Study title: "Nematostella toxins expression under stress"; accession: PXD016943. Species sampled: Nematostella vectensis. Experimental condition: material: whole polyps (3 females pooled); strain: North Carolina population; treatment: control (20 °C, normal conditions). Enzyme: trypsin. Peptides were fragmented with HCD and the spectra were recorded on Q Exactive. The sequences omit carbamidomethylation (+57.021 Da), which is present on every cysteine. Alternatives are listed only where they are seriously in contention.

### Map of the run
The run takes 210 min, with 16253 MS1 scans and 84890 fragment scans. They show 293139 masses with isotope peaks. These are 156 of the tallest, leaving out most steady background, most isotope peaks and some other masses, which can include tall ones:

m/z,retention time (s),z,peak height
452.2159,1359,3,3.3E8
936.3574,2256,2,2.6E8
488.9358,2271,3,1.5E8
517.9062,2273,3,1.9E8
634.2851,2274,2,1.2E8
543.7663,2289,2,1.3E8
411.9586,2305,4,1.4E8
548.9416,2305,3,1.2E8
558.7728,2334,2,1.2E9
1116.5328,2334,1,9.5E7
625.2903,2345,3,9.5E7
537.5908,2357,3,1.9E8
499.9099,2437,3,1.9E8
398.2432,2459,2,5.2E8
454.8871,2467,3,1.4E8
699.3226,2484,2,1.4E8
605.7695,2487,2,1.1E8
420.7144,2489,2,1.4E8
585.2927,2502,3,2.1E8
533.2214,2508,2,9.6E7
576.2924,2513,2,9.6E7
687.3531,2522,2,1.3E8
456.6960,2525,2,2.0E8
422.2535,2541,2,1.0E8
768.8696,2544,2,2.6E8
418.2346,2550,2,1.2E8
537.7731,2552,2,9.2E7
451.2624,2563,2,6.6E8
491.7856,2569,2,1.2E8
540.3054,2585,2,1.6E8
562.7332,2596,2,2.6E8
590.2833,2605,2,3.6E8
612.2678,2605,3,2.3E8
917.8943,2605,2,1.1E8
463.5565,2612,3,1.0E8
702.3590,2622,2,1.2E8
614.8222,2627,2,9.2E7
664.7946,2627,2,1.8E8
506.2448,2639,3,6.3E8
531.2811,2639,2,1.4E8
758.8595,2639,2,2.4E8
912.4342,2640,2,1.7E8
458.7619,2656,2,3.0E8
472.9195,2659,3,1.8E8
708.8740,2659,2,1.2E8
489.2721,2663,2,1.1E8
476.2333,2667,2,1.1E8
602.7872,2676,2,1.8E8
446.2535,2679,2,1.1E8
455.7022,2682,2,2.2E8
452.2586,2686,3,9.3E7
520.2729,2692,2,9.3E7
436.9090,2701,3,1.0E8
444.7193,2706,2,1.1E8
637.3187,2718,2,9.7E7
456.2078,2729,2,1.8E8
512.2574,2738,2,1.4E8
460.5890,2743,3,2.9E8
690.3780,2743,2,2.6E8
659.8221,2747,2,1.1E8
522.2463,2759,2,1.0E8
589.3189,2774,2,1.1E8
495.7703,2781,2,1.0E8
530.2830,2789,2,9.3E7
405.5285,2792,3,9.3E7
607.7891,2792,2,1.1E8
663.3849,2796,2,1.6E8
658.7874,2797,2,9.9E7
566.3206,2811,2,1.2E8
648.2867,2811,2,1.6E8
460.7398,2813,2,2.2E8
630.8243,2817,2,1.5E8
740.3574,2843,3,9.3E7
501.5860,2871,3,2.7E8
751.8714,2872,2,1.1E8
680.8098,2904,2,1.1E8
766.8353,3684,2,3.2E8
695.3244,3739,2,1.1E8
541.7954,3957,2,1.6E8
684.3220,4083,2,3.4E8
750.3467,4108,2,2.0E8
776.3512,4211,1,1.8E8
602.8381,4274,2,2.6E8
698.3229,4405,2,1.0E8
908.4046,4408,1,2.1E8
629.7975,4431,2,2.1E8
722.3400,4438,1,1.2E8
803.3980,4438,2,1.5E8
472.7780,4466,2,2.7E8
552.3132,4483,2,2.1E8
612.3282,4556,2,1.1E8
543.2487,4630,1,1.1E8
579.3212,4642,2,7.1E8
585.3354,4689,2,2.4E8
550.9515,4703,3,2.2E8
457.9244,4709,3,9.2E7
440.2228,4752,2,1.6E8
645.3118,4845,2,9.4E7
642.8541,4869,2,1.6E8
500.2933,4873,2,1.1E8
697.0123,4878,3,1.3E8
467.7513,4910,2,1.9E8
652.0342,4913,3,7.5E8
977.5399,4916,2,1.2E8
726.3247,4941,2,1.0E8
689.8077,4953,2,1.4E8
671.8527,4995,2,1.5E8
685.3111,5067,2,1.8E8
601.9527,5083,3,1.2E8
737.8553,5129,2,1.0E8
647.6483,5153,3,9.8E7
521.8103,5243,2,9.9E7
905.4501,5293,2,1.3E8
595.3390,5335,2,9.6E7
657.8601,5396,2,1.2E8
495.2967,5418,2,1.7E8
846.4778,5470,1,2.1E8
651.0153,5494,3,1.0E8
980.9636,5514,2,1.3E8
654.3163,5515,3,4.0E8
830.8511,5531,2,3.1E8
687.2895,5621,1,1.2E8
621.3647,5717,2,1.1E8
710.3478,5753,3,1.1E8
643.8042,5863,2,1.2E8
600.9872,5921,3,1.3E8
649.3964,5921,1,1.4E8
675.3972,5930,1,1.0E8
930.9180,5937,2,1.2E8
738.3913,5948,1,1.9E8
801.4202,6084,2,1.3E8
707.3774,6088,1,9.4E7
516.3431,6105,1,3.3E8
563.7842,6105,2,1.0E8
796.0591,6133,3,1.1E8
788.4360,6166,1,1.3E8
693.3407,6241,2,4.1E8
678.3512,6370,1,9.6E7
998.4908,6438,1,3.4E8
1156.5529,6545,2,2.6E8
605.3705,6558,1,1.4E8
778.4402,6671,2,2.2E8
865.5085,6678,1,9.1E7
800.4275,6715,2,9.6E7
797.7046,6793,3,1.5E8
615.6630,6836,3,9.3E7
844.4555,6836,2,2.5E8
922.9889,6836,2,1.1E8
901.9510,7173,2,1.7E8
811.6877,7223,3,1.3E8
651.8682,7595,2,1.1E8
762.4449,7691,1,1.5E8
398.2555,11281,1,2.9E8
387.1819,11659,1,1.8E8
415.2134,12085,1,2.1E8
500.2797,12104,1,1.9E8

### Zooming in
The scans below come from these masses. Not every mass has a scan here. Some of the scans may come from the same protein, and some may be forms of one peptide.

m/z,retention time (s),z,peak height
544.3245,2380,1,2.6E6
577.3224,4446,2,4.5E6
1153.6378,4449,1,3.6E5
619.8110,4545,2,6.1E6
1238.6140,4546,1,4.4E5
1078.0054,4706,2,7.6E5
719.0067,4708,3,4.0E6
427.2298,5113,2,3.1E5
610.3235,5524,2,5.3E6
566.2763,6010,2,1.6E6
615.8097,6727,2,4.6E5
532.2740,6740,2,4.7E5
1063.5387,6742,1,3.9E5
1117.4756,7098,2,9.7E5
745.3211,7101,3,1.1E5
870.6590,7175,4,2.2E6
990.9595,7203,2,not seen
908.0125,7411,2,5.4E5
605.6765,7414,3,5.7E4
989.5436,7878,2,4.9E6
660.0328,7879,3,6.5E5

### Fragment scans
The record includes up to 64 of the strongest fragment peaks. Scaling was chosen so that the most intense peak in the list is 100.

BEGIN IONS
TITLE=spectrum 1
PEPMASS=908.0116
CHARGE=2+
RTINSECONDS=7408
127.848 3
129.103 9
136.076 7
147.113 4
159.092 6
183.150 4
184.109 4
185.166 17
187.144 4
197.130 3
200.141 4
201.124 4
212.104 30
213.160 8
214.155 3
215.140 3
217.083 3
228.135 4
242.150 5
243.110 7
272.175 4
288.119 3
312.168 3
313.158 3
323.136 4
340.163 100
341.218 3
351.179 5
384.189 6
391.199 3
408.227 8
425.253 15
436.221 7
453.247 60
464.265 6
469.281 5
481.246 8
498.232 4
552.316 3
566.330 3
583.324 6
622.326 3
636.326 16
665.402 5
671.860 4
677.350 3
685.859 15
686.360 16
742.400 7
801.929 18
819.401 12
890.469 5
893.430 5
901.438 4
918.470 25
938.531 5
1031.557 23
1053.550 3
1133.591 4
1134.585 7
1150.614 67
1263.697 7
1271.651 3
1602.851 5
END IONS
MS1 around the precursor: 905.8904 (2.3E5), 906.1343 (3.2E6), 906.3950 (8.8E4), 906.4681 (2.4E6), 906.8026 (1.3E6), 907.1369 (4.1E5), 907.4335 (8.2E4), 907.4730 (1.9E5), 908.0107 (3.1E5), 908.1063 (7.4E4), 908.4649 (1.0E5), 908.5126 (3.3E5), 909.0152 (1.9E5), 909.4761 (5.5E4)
Fragment annotation: 469.281 [y4] | 583.324 [y5] | 938.531 [y8] | 1053.550 [y9] | 1150.614 [y10] | 1263.697 [y11] | 1602.851 [y14] | 801.929 [y14^2+] | 213.160 [b2] | 552.316 [b5] | 665.402 [b6] | 742.400 [b13^2+] | 215.140 [y2-H2O] | 1133.591 [y10-NH3] | 185.166 [a2] | 340.163 [int(PNQ)] | 341.218 [int(IIN)] | 351.179 [int(NHV)] | 453.247 [int(PNQI)] | 464.265 [int(INHV)]
Best candidate: LVPNQIPDEIINHVIT, 0.99

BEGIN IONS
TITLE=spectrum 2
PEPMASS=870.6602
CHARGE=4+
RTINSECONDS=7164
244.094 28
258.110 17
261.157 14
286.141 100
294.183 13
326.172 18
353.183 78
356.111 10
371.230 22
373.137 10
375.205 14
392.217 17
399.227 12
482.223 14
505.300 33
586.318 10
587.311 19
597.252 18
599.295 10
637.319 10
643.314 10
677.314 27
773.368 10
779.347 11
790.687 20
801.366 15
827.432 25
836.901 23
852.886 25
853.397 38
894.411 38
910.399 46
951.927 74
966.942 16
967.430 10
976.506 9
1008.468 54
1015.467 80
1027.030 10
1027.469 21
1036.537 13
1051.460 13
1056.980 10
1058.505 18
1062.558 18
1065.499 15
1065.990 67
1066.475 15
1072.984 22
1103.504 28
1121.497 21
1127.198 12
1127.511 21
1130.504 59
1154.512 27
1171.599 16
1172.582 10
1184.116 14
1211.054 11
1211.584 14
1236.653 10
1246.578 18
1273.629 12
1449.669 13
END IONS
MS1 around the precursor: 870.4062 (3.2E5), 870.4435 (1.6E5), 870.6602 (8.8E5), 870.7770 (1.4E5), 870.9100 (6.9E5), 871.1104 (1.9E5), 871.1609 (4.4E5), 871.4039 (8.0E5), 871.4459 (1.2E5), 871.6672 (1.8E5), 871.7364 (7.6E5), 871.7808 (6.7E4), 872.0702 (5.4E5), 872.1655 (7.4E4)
Fragment annotation: 392.217 [y4] | 505.300 [y5] | 599.295 [y10^2+] | 779.347 [y13^2+] | 852.886 [y14^2+] | 910.399 [y15^2+] | 966.942 [y16^2+] | 1015.467 [y17^2+] | 677.314 [y17^3+] | 1072.984 [y18^2+] | 1154.512 [y19^2+] | 1211.054 [y20^2+] | 1246.578 [y21^2+] | 1027.469 [y26^3+] | 1103.504 [y28^3+] | 286.141 [b3] | 399.227 [b4] | 1058.505 [b10] | 1171.599 [b11] | 1449.669 [b13] | 371.230 [a4] | 326.172 [int(DPI)]
Best candidate: VADLTDDEKALYDPIDFNMDEYREDIGTSK isolated at M+1, 0.99

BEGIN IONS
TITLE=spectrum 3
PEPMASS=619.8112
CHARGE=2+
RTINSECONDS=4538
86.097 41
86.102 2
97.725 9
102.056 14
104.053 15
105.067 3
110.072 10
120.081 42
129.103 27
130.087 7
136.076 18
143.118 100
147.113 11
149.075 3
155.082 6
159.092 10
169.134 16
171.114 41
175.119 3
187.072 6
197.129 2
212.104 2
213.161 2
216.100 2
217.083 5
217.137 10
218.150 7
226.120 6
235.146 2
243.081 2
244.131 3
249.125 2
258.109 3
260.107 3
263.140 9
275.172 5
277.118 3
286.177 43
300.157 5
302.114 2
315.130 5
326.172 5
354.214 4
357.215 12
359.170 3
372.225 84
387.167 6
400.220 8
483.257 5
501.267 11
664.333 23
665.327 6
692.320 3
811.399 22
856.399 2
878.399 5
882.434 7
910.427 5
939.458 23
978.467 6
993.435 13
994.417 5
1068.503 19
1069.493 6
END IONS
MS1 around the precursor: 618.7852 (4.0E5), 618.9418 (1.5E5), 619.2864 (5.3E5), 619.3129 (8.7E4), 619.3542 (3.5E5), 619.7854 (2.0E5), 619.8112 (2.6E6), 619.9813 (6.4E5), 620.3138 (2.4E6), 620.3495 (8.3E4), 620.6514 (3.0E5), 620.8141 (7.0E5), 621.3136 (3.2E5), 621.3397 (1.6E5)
Fragment annotation: 147.113 [y1] | 218.150 [y2] | 275.172 [y3] | 372.225 [y4] | 501.267 [y5] | 664.333 [y6] | 811.399 [y7] | 882.434 [y8] | 939.458 [y9] | 1068.503 [y10] | 171.114 [b2] | 300.157 [b3] | 129.103 [y1-H2O] | 130.087 [y1-NH3] | 354.214 [y4-H2O] | 483.257 [y5-H2O] | 143.118 [a2] | 155.082 [int(PG)] | 187.072 [int(EG)] | 226.120 [int(PGA)] | 258.109 [int(EGA)] | 86.097 [immonium L/I] | 102.056 [immonium E] | 120.081 [immonium F] | 136.076 [immonium Y]
Best candidate: GIEGAFYEPGAK, 0.99

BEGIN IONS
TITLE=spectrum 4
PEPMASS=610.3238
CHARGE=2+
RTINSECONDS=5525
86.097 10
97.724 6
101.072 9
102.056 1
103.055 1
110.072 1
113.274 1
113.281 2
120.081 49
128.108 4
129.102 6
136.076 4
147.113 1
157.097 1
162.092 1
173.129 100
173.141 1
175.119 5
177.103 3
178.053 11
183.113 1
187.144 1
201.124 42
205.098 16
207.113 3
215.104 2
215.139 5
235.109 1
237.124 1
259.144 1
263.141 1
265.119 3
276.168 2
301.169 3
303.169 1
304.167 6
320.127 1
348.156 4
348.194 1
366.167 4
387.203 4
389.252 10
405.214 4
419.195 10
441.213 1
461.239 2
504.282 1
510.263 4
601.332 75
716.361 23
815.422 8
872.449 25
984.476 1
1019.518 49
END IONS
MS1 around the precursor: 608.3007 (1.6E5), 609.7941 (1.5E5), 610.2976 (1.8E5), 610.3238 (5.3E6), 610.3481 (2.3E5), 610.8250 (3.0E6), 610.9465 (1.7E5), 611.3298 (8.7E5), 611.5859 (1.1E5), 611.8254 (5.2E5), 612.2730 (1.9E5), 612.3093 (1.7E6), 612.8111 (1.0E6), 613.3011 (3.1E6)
Fragment annotation: 175.119 [y1] | 276.168 [y2] | 389.252 [y3] | 601.332 [y5] | 301.169 [y5^2+] | 815.422 [y7] | 872.449 [y8] | 1019.518 [y9] | 510.263 [y9^2+] | 201.124 [b2] | 348.194 [b3] | 405.214 [b4] | 504.282 [b5] | 716.361 [b7] | 183.113 [b2-H2O] | 387.203 [b4-H2O] | 173.129 [a2] | 129.102 [int(GV-CO)] | 157.097 [int(GV)] | 177.103 [int(FG-CO)] | 187.144 [int(LT-CO)] | 205.098 [int(FG)] | 215.104 [int(VD)] | 215.139 [int(LT)] | 304.167 [int(VFG)] | 419.195 [int(FGVD)] | 86.097 [immonium L/I] | 120.081 [immonium F]
Best candidate: TVFGVDPDLTR, 0.99

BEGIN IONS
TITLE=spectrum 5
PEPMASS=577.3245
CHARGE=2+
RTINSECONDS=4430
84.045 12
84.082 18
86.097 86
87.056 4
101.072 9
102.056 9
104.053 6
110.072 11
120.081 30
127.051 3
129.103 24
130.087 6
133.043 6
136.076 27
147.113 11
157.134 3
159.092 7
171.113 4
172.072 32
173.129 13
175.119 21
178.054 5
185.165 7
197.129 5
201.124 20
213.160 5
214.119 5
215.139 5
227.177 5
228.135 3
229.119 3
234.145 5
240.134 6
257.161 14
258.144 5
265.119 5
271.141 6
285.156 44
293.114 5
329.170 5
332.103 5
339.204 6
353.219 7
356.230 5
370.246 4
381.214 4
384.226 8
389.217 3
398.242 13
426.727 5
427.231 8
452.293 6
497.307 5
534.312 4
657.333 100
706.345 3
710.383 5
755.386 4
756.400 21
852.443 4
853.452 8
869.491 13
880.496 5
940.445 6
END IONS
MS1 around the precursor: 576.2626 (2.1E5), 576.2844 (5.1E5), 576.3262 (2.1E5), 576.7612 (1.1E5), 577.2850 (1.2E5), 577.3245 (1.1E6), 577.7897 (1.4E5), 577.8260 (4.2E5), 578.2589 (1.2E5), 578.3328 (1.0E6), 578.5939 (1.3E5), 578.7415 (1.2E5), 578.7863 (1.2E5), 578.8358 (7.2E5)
Fragment annotation: 175.119 [y1] | 657.333 [y6] | 329.170 [y6^2+] | 756.400 [y7] | 869.491 [y8] | 172.072 [b2] | 285.156 [b3] | 398.242 [b4] | 497.307 [b5] | 381.214 [b4-NH3] | 257.161 [a3] | 370.246 [a4] | 185.165 [int(LV-CO)] | 197.129 [int(VP)] | 213.160 [int(LV)] | 214.119 [int(VN)] | 227.177 [int(IL)] | 228.135 [int(NI)] | 271.141 [int(GVN)] | 353.219 [int(VPGV)] | 86.097 [immonium L/I] | 87.056 [immonium N]
Best candidate: GNILVPGVNDR, 0.99

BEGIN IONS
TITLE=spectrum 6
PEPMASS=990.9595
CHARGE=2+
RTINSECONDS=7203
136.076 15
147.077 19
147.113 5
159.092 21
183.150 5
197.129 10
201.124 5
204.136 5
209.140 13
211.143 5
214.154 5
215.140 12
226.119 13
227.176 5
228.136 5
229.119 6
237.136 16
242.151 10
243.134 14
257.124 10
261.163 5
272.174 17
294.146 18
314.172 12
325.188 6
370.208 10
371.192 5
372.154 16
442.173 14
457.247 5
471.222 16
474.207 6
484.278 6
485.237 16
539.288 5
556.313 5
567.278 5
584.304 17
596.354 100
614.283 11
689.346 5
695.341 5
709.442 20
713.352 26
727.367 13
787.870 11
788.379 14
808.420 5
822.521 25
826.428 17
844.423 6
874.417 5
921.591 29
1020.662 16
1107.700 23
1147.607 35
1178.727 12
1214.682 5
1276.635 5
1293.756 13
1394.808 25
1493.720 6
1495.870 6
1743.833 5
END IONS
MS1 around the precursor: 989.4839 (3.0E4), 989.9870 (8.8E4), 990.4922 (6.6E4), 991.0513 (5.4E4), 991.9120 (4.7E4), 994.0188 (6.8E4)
Fragment annotation: 147.113 [y1] | 204.136 [y2] | 689.346 [y6] | 1147.607 [y10] | 1276.635 [y11] | 159.092 [immonium W]
Best candidate: EDGWDTEPFTLQEIDGK isolated at M+1, 0.75

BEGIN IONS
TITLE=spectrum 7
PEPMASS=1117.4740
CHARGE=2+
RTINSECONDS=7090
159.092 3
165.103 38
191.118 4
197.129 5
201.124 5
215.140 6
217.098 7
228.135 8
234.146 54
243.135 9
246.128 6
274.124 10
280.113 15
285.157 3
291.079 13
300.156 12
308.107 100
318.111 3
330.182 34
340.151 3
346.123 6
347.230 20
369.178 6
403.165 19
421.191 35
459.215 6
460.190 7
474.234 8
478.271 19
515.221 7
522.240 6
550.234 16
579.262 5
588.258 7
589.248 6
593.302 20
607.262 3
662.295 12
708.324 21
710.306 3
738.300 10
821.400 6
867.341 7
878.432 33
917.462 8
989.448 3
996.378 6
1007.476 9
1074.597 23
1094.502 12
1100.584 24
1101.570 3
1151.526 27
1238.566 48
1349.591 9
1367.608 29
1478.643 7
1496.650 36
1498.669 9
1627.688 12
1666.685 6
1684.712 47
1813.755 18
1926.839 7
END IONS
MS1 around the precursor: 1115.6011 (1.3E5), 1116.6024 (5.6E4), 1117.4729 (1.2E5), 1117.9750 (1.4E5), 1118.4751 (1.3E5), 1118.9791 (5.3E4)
Fragment annotation: 234.146 [y2] | 347.230 [y3] | 478.271 [y4] | 593.302 [y5] | 708.324 [y6] | 878.432 [y8] | 1007.476 [y9] | 1094.502 [y10] | 1151.526 [y11] | 1238.566 [y12] | 1367.608 [y13] | 1496.650 [y14] | 1627.688 [y15] | 1684.712 [y16] | 1813.755 [y17] | 1926.839 [y18] | 308.107 [b2] | 421.191 [b3] | 550.234 [b4] | 607.262 [b5] | 738.300 [b6] | 867.341 [b7] | 996.378 [b8] | 1349.591 [y13-H2O] | 1478.643 [y14-H2O] | 1666.685 [y16-H2O] | 589.248 [b5-H2O] | 280.113 [a2] | 522.240 [a4] | 579.262 [a5] | 710.306 [a6] | 201.124 [int(IS)] | 215.140 [int(LE-CO)] | 243.135 [int(LE)] | 246.128 [int(CL-CO)] | 274.124 [int(CL)] | 300.156 [int(LEG)] | 318.111 [int(EGM)] | 346.123 [int(EES)] | 403.165 [int(CLE)] | 460.190 [int(CLEG)]
Best candidate: FCLEGMEESGSEGLDDMISK, 0.99

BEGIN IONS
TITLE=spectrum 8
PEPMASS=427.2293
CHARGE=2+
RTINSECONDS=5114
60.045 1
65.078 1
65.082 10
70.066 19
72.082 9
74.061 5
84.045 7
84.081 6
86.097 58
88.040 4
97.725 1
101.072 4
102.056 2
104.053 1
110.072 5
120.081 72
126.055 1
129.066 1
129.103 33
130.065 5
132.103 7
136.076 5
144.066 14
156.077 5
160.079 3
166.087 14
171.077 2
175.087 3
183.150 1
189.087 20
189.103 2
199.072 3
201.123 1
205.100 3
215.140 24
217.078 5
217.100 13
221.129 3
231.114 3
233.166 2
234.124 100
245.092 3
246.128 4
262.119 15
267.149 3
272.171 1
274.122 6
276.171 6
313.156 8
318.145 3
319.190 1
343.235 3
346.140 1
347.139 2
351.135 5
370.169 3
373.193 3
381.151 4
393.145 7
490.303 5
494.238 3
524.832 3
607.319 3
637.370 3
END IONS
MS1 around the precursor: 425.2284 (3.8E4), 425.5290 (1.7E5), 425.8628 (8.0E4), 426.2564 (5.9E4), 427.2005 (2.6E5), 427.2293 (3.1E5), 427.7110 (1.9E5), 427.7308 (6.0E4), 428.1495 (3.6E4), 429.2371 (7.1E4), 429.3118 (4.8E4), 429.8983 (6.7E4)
Fragment annotation: 215.140 [y2] | 343.235 [y3] | 490.303 [y4] | 637.370 [y5] | 319.190 [y5^2+] | 199.072 [b2-H2O] | 346.140 [b3-H2O] | 88.040 [a1] | 189.087 [a2] | 70.066 [immonium P] | 72.082 [immonium V] | 74.061 [immonium T] | 84.081 [immonium K-NH3] | 120.081 [immonium F]
Best candidate: DTFFKPV, 0.65

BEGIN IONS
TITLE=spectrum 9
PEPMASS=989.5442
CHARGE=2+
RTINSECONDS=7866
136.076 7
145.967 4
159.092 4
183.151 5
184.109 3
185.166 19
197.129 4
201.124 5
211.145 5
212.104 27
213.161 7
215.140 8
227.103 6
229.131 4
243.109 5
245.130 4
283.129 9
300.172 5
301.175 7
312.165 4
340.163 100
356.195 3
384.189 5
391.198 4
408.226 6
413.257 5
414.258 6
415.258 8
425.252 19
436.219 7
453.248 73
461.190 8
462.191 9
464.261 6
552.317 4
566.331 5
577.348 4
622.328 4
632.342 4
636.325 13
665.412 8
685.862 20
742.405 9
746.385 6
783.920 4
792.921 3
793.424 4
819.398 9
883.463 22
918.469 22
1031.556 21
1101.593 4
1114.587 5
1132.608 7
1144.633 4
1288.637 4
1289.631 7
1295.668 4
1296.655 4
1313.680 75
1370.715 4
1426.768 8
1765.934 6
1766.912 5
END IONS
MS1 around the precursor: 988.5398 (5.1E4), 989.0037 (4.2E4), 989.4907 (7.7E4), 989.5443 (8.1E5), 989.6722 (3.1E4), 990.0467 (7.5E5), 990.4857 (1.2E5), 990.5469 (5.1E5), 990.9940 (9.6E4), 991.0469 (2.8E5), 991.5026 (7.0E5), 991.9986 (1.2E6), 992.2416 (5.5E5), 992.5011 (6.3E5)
Compared with scan 1, the neutral mass is about 163.07 Da heavier. Recurring here: scan 1's b2, b5 and b13^2+. Shifted by that mass: scan 1's y4 to 632.342 (y5 here), y5 to 746.385 (y6 here), y8 to 1101.593 (y9 here), y10 to 1313.680 (y11 here), y11 to 1426.768 (y12 here).
Fragment annotation: 283.129 [y2] | 632.342 [y5] | 746.385 [y6] | 1101.593 [y9] | 1313.680 [y11] | 1426.768 [y12] | 1765.934 [y15] | 883.463 [y15^2+] | 213.161 [b2] | 552.317 [b5] | 742.405 [b13^2+] | 1295.668 [y11-H2O] | 1296.655 [y11-NH3] | 185.166 [a2] | 340.163 [int(PNQ)] | 356.195 [int(NQI)] | 453.248 [int(PNQI)] | 464.261 [int(INHV)] | 136.076 [immonium Y]
Best candidate: LVPNQIPDEIINHVITY, 0.99

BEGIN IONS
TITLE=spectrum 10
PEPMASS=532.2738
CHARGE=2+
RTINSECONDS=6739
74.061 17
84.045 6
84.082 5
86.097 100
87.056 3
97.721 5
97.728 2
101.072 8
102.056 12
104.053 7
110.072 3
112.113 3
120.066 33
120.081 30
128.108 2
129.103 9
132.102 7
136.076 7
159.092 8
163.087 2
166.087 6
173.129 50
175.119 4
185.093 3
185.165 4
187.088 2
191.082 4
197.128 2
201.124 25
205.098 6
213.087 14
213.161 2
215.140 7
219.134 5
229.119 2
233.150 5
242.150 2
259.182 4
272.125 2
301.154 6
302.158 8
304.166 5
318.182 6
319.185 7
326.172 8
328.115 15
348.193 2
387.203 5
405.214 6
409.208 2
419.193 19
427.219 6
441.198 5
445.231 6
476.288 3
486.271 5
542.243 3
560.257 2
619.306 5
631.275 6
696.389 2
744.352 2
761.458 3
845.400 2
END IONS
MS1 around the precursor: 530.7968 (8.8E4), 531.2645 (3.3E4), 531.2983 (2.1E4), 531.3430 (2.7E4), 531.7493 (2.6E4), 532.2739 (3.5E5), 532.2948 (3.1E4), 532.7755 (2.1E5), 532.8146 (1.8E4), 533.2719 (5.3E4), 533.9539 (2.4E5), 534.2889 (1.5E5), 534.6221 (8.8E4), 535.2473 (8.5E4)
Relative to scan 4, the neutral mass is about 156.10 Da lighter. Shared peaks include that scan's b2, b3 and b4. Shifted by that mass: scan 4's y2 to 120.066 (y1 here), y3 to 233.150 (y2 here), y5 to 445.231 (y4 here).
Fragment annotation: 120.066 [y1] | 233.150 [y2] | 445.231 [y4] | 560.257 [y5] | 201.124 [b2] | 348.193 [b3] | 405.214 [b4] | 619.306 [b6] | 102.056 [y1-H2O] | 215.140 [y2-H2O] | 427.219 [y4-H2O] | 542.243 [y5-H2O] | 845.400 [y8-H2O] | 387.203 [b4-H2O] | 486.271 [b5-H2O] | 74.061 [a1] | 173.129 [a2] | 185.093 [int(DP-CO)] | 205.098 [int(FG)] | 213.087 [int(DP)] | 229.119 [int(DL)] | 272.125 [int(GVD)] | 304.166 [int(VFG)] | 326.172 [int(PDL)] | 328.115 [int(DPD)] | 419.193 [int(FGVD)] | 441.198 [int(DPDL)] | 86.097 [immonium L/I] | 120.081 [immonium F]
Best candidate: TVFGVDPDLT, 0.99

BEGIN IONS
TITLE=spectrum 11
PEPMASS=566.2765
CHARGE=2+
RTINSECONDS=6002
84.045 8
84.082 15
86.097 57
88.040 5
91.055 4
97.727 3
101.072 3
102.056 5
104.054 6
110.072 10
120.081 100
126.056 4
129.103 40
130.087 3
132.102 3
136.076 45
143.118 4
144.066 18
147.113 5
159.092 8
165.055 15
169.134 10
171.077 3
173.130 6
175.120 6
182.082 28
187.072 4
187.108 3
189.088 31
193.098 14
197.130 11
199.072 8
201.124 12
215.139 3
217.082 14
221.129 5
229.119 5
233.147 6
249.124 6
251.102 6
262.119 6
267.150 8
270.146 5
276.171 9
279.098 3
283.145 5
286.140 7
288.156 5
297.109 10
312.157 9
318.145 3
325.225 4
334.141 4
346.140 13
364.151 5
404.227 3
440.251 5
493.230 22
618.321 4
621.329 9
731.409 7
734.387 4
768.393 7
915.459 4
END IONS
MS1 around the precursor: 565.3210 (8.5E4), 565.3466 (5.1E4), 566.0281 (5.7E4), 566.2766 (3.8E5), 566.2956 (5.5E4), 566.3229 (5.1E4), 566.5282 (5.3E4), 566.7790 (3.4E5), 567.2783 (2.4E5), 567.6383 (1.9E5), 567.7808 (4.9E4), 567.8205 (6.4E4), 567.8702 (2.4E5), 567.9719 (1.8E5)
Fragment annotation: 182.082 [y1] | 297.109 [y2] | 493.230 [y4] | 621.329 [y5] | 768.393 [y6] | 915.459 [y7] | 217.082 [b2] | 364.151 [b3] | 279.098 [y2-H2O] | 199.072 [b2-H2O] | 346.140 [b3-H2O] | 88.040 [a1] | 189.088 [a2] | 169.134 [int(PV-CO)] | 197.130 [int(PV)] | 221.129 [int(TF-CO)] | 249.124 [int(TF)] | 276.171 [int(FK)] | 312.157 [int(PVD)] | 325.225 [int(KPV)] | 440.251 [int(KPVD)] | 84.082 [immonium K-NH3] | 120.081 [immonium F] | 136.076 [immonium Y]
Best candidate: DTFFKPVDY, 0.99

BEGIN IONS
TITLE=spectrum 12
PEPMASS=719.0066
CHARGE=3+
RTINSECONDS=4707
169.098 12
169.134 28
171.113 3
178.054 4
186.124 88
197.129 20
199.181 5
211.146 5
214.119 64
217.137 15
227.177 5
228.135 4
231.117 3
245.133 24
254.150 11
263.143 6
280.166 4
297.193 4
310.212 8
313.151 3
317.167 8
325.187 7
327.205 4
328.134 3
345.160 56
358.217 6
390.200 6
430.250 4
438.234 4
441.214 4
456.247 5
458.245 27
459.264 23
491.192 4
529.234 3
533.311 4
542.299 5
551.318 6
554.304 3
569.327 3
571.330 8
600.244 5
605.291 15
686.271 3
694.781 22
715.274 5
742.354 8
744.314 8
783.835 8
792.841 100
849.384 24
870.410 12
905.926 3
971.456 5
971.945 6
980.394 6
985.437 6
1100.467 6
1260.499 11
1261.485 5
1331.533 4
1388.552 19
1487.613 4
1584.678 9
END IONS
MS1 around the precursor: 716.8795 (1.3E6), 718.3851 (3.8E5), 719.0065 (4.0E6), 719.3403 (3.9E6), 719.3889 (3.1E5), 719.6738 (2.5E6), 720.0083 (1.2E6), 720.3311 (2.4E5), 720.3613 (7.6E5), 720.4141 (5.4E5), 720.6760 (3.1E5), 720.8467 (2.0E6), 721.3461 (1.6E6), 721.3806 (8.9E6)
Fragment annotation: 390.200 [y3] | 605.291 [y5] | 742.354 [y6] | 870.410 [y8] | 985.437 [y9] | 1100.467 [y10] | 1260.499 [y11] | 1331.533 [y12] | 1388.552 [y13] | 694.781 [y13^2+] | 1487.613 [y14] | 744.314 [y14^2+] | 1584.678 [y15] | 792.841 [y15^2+] | 849.384 [y16^2+] | 905.926 [y17^2+] | 971.456 [y18^2+] | 214.119 [b2] | 345.160 [b3] | 458.245 [b4] | 571.330 [b5] | 686.271 [y13-NH3^2+] | 783.835 [y15-H2O^2+] | 328.134 [b3-NH3] | 441.214 [b4-NH3] | 554.304 [b5-NH3] | 186.124 [a2] | 317.167 [a3] | 430.250 [a4] | 169.134 [int(PV-CO)] | 197.129 [int(PV)] | 199.181 [int(LL-CO)] | 211.146 [int(LP)] | 217.137 [int(ML-CO)] | 227.177 [int(LL)] | 228.135 [int(VGA)] | 231.117 [int(VM)] | 245.133 [int(ML)] | 254.150 [int(PVG)] | 310.212 [int(LPV)] | 325.187 [int(PVGA)] | 358.217 [int(MLL)] | 600.244 [int(PVGACD)]
Best candidate: NVMLLPVGACDDGAHSQNEK, 0.99

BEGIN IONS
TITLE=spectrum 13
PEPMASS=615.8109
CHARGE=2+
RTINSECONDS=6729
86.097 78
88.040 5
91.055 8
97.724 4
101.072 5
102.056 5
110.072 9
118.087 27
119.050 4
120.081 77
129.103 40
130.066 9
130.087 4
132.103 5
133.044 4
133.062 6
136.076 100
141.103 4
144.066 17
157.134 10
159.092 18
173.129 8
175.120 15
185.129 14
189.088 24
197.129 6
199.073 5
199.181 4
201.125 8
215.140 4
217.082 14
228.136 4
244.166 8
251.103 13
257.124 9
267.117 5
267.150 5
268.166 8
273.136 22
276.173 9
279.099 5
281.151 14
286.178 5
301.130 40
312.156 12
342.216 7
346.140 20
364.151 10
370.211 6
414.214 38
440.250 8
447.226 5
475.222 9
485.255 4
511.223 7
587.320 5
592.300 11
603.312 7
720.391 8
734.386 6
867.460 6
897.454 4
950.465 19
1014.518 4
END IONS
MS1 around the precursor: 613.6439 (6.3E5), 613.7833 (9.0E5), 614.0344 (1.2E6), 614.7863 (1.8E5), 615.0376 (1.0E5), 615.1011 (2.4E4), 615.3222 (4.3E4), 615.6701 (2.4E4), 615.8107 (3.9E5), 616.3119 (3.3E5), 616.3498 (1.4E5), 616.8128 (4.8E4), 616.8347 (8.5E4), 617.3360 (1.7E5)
Compared with scan 11, this peptide measures about 99.07 Da heavier. The peaks in common include that scan's b2 and b3. Shifted by that mass: scan 11's y1 to 281.151 (y2 here), y4 to 592.300 (y5 here), y5 to 720.391 (y6 here), y6 to 867.460 (y7 here).
Fragment annotation: 118.087 [y1] | 281.151 [y2] | 592.300 [y5] | 720.391 [y6] | 867.460 [y7] | 217.082 [b2] | 364.151 [b3] | 511.223 [b4] | 950.465 [b8] | 199.073 [b2-H2O] | 346.140 [b3-H2O] | 88.040 [a1] | 189.088 [a2] | 312.156 [int(PVD)] | 440.250 [int(KPVD)] | 475.222 [int(PVDY)] | 120.081 [immonium F] | 136.076 [immonium Y]
Best candidate: DTFFKPVDYV, 0.99

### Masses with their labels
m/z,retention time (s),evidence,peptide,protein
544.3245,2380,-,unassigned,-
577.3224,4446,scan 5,GNILVPGVNDR,Peptidase M20 dimerisation domain-containing protein (A7RZC0)
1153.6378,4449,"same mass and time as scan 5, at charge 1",GNILVPGVNDR,Peptidase M20 dimerisation domain-containing protein (A7RZC0)
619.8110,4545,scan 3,GIEGAFYEPGAK,Peptidase M20 dimerisation domain-containing protein (A7RZC0)
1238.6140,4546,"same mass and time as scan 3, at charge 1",GIEGAFYEPGAK,Peptidase M20 dimerisation domain-containing protein (A7RZC0)
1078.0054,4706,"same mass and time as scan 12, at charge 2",NVMLLPVGACDDGAHSQNEK,Peptidase M20 dimerisation domain-containing protein (A7RZC0)
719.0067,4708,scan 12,NVMLLPVGACDDGAHSQNEK,Peptidase M20 dimerisation domain-containing protein (A7RZC0)
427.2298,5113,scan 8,DTFFKPV (uncertain),"Peptidase M20 dimerisation domain-containing protein (A7RZC0), if the peptide is right"
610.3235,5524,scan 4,TVFGVDPDLTR,Peptidase M20 dimerisation domain-containing protein (A7RZC0)
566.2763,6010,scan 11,DTFFKPVDY,Peptidase M20 dimerisation domain-containing protein (A7RZC0)
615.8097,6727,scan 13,DTFFKPVDYV,Peptidase M20 dimerisation domain-containing protein (A7RZC0)
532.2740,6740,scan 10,TVFGVDPDLT,Peptidase M20 dimerisation domain-containing protein (A7RZC0)
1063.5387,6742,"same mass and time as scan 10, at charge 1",TVFGVDPDLT,Peptidase M20 dimerisation domain-containing protein (A7RZC0)
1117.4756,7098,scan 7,FCLEGMEESGSEGLDDMISK,Peptidase M20 dimerisation domain-containing protein (A7RZC0)
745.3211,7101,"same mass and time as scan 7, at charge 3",FCLEGMEESGSEGLDDMISK,Peptidase M20 dimerisation domain-containing protein (A7RZC0)
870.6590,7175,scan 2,VADLTDDEKALYDPIDFNMDEYREDIGTSK isolated at M+1,Peptidase M20 dimerisation domain-containing protein (A7RZC0)
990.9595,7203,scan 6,EDGWDTEPFTLQEIDGK isolated at M+1 (uncertain),"Peptidase M20 dimerisation domain-containing protein (A7RZC0), if the peptide is right"
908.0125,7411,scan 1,LVPNQIPDEIINHVIT,Peptidase M20 dimerisation domain-containing protein (A7RZC0)
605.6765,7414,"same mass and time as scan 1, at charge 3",LVPNQIPDEIINHVIT,Peptidase M20 dimerisation domain-containing protein (A7RZC0)
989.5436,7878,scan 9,LVPNQIPDEIINHVITY,Peptidase M20 dimerisation domain-containing protein (A7RZC0)
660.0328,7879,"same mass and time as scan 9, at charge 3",LVPNQIPDEIINHVITY,Peptidase M20 dimerisation domain-containing protein (A7RZC0)

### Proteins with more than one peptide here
- Scans 1, 2, 3, 4, 5, 7, 9, 10, 11, 12 and 13: 11 peptides of Peptidase M20 dimerisation domain-containing protein (NEMVEDRAFT_v1g183701, A7RZC0). These scans cover residues 162-181, 184-193, 257-297, 320-331, 346-362, 405-415 and 433-452 of its 476 residues. Scans 6 and 8 may belong here too.